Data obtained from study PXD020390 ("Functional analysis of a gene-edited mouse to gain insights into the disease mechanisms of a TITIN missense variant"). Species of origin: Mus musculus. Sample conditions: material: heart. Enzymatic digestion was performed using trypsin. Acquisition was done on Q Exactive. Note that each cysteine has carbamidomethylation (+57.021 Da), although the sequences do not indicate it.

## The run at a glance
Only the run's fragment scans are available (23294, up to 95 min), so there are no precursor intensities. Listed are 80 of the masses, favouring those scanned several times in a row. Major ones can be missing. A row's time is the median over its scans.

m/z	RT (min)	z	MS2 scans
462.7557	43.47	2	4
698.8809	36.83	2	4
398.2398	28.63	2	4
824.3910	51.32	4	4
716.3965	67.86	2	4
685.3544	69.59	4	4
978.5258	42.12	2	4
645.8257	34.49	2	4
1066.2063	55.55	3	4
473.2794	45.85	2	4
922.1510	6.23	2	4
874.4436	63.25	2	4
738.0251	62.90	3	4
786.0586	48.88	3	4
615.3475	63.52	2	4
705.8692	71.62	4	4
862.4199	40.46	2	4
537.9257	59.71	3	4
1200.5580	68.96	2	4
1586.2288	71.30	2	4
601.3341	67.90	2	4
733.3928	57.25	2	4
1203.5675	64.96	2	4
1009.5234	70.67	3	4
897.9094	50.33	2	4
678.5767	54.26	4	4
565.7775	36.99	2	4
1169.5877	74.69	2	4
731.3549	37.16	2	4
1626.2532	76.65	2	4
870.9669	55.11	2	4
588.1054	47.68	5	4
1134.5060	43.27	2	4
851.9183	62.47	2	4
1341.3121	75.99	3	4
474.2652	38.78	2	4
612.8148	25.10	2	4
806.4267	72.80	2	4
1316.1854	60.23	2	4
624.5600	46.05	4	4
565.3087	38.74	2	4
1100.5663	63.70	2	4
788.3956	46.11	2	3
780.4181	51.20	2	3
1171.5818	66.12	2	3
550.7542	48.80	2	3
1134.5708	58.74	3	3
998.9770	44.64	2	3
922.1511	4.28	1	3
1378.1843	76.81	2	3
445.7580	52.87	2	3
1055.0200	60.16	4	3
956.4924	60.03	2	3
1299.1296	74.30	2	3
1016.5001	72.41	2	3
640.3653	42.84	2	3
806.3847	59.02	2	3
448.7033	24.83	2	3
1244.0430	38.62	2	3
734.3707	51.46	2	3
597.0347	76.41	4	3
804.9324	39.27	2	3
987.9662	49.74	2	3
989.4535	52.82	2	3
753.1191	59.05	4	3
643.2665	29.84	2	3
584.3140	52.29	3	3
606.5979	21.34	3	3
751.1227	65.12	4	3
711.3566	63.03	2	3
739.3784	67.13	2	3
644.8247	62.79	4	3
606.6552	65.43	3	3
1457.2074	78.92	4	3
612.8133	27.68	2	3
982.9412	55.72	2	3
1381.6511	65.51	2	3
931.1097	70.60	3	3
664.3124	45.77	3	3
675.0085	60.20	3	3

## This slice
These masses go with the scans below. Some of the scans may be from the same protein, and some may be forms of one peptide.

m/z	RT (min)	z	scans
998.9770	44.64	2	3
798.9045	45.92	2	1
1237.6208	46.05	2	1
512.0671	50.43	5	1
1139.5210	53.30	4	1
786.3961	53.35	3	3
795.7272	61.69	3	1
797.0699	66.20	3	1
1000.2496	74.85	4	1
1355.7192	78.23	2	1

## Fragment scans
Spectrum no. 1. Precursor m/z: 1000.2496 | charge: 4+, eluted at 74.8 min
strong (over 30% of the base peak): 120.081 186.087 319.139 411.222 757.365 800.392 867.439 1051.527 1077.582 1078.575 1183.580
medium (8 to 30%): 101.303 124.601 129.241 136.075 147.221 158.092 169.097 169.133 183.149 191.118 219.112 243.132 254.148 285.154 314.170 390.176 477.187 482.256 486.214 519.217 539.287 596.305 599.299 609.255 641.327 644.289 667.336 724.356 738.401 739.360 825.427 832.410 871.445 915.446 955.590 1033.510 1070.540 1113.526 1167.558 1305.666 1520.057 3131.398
Top hit: unidentified

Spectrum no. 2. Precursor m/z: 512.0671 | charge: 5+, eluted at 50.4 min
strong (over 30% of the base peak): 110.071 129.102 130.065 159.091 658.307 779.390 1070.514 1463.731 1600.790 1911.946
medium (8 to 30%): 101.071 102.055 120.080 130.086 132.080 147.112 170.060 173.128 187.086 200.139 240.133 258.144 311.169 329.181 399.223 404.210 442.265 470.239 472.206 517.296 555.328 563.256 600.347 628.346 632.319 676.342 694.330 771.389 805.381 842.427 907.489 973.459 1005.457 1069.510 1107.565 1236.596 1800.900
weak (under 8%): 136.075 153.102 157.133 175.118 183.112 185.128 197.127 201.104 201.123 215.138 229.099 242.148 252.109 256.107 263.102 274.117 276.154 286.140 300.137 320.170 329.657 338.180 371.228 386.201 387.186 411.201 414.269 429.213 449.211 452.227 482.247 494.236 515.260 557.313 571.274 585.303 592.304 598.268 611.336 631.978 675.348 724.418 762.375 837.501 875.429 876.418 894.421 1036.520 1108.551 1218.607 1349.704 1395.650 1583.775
Top hit: AKELWQSIHNLEAEKFDLQEK
Confidence: 0.99
Protein: Troponin T, cardiac muscle (Tnnt2, P50752)
Peak labels:
147.112  y1
276.154  y2
404.210  y3
517.296  y4
632.319  y5
779.390  y6
907.489  y7
1036.520  y8
1107.565  y9
1236.596  y10
1349.704  y11
675.348  y11++
1463.731  y12
1600.790  y13
1800.900  y15
200.139  b2
329.181  b3
442.265  b4
628.346  b5
129.102  y1-H2O
130.086  y1-NH3
258.144  y2-H2O
386.201  y3-H2O
387.186  y3-NH3
1218.607  y10-H2O
1583.775  y13-NH3
1911.946  y16-NH3
183.112  b2-NH3
311.169  b3-H2O
414.269  a4
600.347  a5
173.128  int(SI-CO)
201.123  int(SI)
242.148  int(LQ)
252.109  int(HN)
263.102  int(FD)
320.170  int(SIH-H2O)
338.180  int(SIH)
371.228  int(KEL)
411.201  int(ELW-H2O)
429.213  int(ELW)
494.236  int(HNLE)
515.260  int(LWQS)
101.071  immonium Q
102.055  immonium E
110.071  immonium H
120.080  immonium F
159.091  immonium W

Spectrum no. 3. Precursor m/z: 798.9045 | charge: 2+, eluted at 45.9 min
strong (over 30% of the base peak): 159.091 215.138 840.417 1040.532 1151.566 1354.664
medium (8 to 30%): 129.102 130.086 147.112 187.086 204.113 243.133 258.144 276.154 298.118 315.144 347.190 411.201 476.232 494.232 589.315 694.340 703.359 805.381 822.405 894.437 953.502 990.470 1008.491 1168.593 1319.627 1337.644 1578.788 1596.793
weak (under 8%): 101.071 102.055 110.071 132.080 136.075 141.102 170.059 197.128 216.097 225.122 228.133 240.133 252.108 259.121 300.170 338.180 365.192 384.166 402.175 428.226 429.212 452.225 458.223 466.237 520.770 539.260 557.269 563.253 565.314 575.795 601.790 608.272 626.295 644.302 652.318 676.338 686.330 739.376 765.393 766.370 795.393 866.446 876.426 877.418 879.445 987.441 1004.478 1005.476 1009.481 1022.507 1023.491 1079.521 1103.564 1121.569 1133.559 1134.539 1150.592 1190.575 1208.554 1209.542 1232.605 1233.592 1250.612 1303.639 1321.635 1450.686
Top hit: ELWQSIHNLEAEK
Confidence: 0.99
Protein: Troponin T, cardiac muscle (Tnnt2, P50752)
Peak labels:
147.112  y1
276.154  y2
347.190  y3
476.232  y4
589.315  y5
703.359  y6
840.417  y7
953.502  y8
1040.532  y9
520.770  y9++
1168.593  y10
1354.664  y11
243.133  b2
429.212  b3
557.269  b4
644.302  b5
894.437  b7
1008.491  b8
1121.569  b9
1250.612  b10
1450.686  b12
129.102  y1-H2O
130.086  y1-NH3
258.144  y2-H2O
458.223  y4-H2O
686.330  y6-NH3
822.405  y7-H2O
1151.566  y10-NH3
575.795  y10-H2O++
1337.644  y11-NH3
225.122  b2-H2O
411.201  b3-H2O
539.260  b4-H2O
626.295  b5-H2O
739.376  b6-H2O
876.426  b7-H2O
877.418  b7-NH3
990.470  b8-H2O
1103.564  b9-H2O
1232.605  b10-H2O
1233.592  b10-NH3
1303.639  b11-H2O
652.318  b11-H2O++
102.055  a1
215.138  a2
866.446  a7
1596.793  precursor
216.097  int(QS)
228.133  int(NL)
252.108  int(HN)
300.170  int(LW)
315.144  int(WQ)
338.180  int(SIH)
365.192  int(IHN)
384.166  int(WQS-H2O)
402.175  int(WQS)
428.226  int(LWQ)
452.225  int(SIHN)
466.237  int(QSIH)
494.232  int(HNLE)
101.071  immonium Q
110.071  immonium H
159.091  immonium W

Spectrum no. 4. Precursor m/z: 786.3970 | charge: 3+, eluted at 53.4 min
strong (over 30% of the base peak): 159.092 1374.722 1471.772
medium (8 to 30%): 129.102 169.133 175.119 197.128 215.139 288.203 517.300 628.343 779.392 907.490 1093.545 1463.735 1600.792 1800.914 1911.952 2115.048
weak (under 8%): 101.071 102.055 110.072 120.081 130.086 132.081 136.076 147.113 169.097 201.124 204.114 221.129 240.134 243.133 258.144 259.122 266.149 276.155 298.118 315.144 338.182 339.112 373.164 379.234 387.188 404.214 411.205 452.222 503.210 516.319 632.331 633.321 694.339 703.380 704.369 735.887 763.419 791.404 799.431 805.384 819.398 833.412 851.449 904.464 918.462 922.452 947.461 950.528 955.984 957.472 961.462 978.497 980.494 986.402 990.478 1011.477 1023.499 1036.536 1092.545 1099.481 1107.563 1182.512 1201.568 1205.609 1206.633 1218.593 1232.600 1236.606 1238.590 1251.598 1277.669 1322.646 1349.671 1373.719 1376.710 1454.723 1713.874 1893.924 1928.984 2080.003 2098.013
Against scan 2, this peptide measures about 199.13 Da lighter. Shared peaks include that scan's y6, y7, y8, y9, y10, y12, y13 and y15. Shifted by that mass: scan 2's b4 to 243.133 (b2 here).
Top hit: ELWQSIHNLEAEKFDLQEK
Confidence: 0.99
Protein: Troponin T, cardiac muscle (Tnnt2, P50752)
Peak labels:
147.113  y1
276.155  y2
404.214  y3
517.300  y4
632.331  y5
779.392  y6
907.490  y7
1036.536  y8
1107.563  y9
1236.606  y10
1463.735  y12
1600.792  y13
1713.874  y14
1800.914  y15
1928.984  y16
2115.048  y17
243.133  b2
129.102  y1-H2O
130.086  y1-NH3
258.144  y2-H2O
387.188  y3-NH3
1218.593  y10-H2O
1911.952  y16-NH3
955.984  y16-H2O++
2098.013  y17-NH3
411.205  b3-H2O
990.478  b8-H2O
1232.600  b10-H2O
102.055  a1
215.139  a2
338.182  int(SIH)
452.222  int(SIHN)
101.071  immonium Q
110.072  immonium H
120.081  immonium F
159.092  immonium W

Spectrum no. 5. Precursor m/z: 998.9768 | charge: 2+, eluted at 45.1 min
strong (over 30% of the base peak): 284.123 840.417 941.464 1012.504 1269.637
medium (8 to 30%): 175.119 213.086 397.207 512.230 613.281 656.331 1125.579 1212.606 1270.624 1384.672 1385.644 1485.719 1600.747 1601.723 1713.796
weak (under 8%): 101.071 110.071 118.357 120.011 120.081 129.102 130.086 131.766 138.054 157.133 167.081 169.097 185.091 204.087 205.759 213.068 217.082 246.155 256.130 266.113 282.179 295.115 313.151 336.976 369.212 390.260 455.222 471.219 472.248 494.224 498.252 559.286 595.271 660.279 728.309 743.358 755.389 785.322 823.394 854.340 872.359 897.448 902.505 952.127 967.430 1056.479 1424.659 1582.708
Top hit: unknown

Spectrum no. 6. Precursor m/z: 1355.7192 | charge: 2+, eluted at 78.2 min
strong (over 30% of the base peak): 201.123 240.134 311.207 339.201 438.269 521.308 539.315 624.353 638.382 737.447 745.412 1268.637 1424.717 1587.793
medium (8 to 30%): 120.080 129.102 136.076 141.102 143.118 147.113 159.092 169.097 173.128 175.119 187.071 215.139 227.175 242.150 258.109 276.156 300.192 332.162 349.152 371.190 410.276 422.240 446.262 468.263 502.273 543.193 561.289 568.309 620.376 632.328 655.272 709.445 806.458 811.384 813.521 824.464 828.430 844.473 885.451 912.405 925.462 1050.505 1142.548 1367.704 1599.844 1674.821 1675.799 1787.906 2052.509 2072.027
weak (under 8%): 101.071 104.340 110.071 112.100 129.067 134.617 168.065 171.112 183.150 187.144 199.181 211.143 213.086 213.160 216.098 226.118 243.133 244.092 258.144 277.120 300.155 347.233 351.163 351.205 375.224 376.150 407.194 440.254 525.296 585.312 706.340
Top hit: SLVPAAVVWLSYGVSSSYVLADAIDK
Confidence: 0.99
Protein: Mitochondrial fission process protein 1 (Mtfp1, Q9CRB8)
Peak labels:
147.113  y1
375.224  y3
446.262  y4
561.289  y5
632.328  y6
745.412  y7
844.473  y8
1268.637  y12
1367.704  y13
1424.717  y14
1587.793  y15
1674.821  y16
1787.906  y17
201.123  b2
300.192  b3
539.315  b6
638.382  b7
737.447  b8
129.102  y1-H2O
885.451  y17-H2O++
521.308  b6-H2O
620.376  b7-H2O
173.128  a2
240.134  int(PAA)
242.150  int(AAV)
258.109  int(ADA)
300.155  int(LAD)
339.201  int(VPAA)
371.190  int(LADA)
407.194  int(SYGV)
438.269  int(PAAVV)
624.353  int(PAAVVW)
136.076  immonium Y
159.092  immonium W

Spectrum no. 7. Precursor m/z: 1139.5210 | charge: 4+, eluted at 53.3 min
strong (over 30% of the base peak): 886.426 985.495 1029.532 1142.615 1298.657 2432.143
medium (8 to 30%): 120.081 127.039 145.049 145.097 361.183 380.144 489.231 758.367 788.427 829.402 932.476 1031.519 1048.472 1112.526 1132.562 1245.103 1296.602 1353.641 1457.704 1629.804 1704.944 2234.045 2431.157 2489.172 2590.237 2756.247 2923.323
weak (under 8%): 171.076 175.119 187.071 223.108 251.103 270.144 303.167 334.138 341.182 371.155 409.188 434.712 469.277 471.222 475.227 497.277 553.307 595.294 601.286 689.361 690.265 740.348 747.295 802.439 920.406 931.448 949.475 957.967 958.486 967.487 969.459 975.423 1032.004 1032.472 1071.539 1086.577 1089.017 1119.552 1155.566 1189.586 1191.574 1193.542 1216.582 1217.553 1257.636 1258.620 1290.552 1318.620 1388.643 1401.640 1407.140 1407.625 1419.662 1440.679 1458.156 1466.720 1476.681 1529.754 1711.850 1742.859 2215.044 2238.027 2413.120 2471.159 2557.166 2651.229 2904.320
Top hit: no confident match

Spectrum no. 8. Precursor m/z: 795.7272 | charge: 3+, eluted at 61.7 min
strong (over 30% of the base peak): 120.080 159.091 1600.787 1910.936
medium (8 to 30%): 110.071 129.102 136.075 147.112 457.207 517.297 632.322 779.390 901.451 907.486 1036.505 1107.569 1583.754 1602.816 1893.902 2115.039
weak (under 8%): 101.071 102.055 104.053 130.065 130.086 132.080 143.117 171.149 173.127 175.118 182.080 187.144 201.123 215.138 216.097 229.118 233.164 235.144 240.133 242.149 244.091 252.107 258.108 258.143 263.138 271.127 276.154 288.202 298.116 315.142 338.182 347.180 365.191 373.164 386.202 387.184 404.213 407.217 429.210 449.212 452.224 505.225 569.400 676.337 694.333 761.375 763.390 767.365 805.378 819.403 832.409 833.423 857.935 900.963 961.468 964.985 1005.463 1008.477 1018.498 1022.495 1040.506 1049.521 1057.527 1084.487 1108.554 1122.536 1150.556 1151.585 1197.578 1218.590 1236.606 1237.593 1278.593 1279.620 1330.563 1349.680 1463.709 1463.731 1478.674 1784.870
Compared with scan 4, this peptide measures about 27.99 Da heavier. The peaks in common include that scan's y5, y6, y7, y9, y10, y12, y13 and y17. Shifted by that mass: that scan's b2 to 271.127.
Top hit: [Formyl]-ELWQSIHNLEAEKFDLQEK
Confidence: 0.90
Protein: Troponin T, cardiac muscle (Tnnt2, P50752)
Peak labels:
147.112  y1
276.154  y2
404.213  y3
517.297  y4
632.322  y5
779.390  y6
907.486  y7
1107.569  y9
1236.606  y10
1349.680  y11
1463.731  y12
1600.787  y13
900.963  y15++
964.985  y16++
2115.039  y17
271.127  b2
457.207  b3
1278.593  b10
1478.674  b12
129.102  y1-H2O
130.086  y1-NH3
258.143  y2-H2O
386.202  y3-H2O
387.184  y3-NH3
761.375  y6-H2O
1218.590  y10-H2O
1583.754  y13-NH3
1910.936  y16-H2O
1049.521  y17-NH3++
767.365  b6-H2O
429.210  a3
173.127  int(SI-CO)
201.123  int(SI)
216.097  int(QS)
229.118  int(DL)
242.149  int(LQ)
252.107  int(HN)
258.108  int(QE)
315.142  int(WQ)
338.182  int(SIH)
365.191  int(IHN)
452.224  int(SIHN)
101.071  immonium Q
102.055  immonium E
110.071  immonium H
120.080  immonium F
159.091  immonium W

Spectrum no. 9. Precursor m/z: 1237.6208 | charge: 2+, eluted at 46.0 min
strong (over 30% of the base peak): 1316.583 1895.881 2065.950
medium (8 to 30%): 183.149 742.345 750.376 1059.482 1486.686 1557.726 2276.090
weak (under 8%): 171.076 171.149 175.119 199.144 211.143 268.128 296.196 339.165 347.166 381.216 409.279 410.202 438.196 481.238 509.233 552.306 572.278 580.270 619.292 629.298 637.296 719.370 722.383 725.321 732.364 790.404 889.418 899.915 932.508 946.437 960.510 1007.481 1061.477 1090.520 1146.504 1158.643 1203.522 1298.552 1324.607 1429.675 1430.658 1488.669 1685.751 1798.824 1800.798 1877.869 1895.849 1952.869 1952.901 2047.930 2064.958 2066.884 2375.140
Top hit: unassigned

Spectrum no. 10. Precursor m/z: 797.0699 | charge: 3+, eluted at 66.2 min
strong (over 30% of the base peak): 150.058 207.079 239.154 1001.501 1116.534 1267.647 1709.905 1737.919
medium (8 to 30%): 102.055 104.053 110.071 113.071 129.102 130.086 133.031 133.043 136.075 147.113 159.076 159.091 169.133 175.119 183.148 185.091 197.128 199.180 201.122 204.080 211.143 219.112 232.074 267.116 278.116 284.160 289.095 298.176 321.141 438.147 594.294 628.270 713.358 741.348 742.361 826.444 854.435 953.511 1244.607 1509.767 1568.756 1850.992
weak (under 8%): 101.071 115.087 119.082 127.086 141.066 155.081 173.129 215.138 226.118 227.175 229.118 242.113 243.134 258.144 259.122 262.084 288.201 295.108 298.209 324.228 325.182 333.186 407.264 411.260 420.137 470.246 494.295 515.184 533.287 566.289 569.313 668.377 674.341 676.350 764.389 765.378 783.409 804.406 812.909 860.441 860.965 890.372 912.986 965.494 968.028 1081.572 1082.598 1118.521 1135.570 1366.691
Top hit: YMSSGPVVAMVWQGLDVVHASR
Confidence: 0.90
Protein: Nucleoside diphosphate kinase 3 (Nme3, Q9WV85)
Peak labels:
175.119  y1
333.186  y3
470.246  y4
569.313  y5
668.377  y6
783.409  y7
953.511  y9
1081.572  y10
1267.647  y11
295.108  b2
267.116  a2
101.071  immonium Q
104.053  immonium M
110.071  immonium H
136.075  immonium Y
159.091  immonium W

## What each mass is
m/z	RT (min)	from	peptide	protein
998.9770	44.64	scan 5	unknown	-
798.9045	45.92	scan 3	ELWQSIHNLEAEK	Tnnt2
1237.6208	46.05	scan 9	unknown	-
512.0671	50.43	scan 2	AKELWQSIHNLEAEKFDLQEK	Tnnt2
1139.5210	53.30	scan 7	unknown	-
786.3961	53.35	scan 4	ELWQSIHNLEAEKFDLQEK	Tnnt2
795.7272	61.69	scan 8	[Formyl]-ELWQSIHNLEAEKFDLQEK	Tnnt2
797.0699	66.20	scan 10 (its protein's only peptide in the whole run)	YMSSGPVVAMVWQGLDVVHASR	Nme3 (rests on one peptide)
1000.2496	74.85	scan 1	unknown	-
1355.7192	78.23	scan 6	SLVPAAVVWLSYGVSSSYVLADAIDK	Mtfp1

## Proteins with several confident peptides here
- Scans 2, 3, 4 and 8: 3 peptides of Troponin T, cardiac muscle (Tnnt2, P50752). These scans cover residues 246-266 of its 301 residues.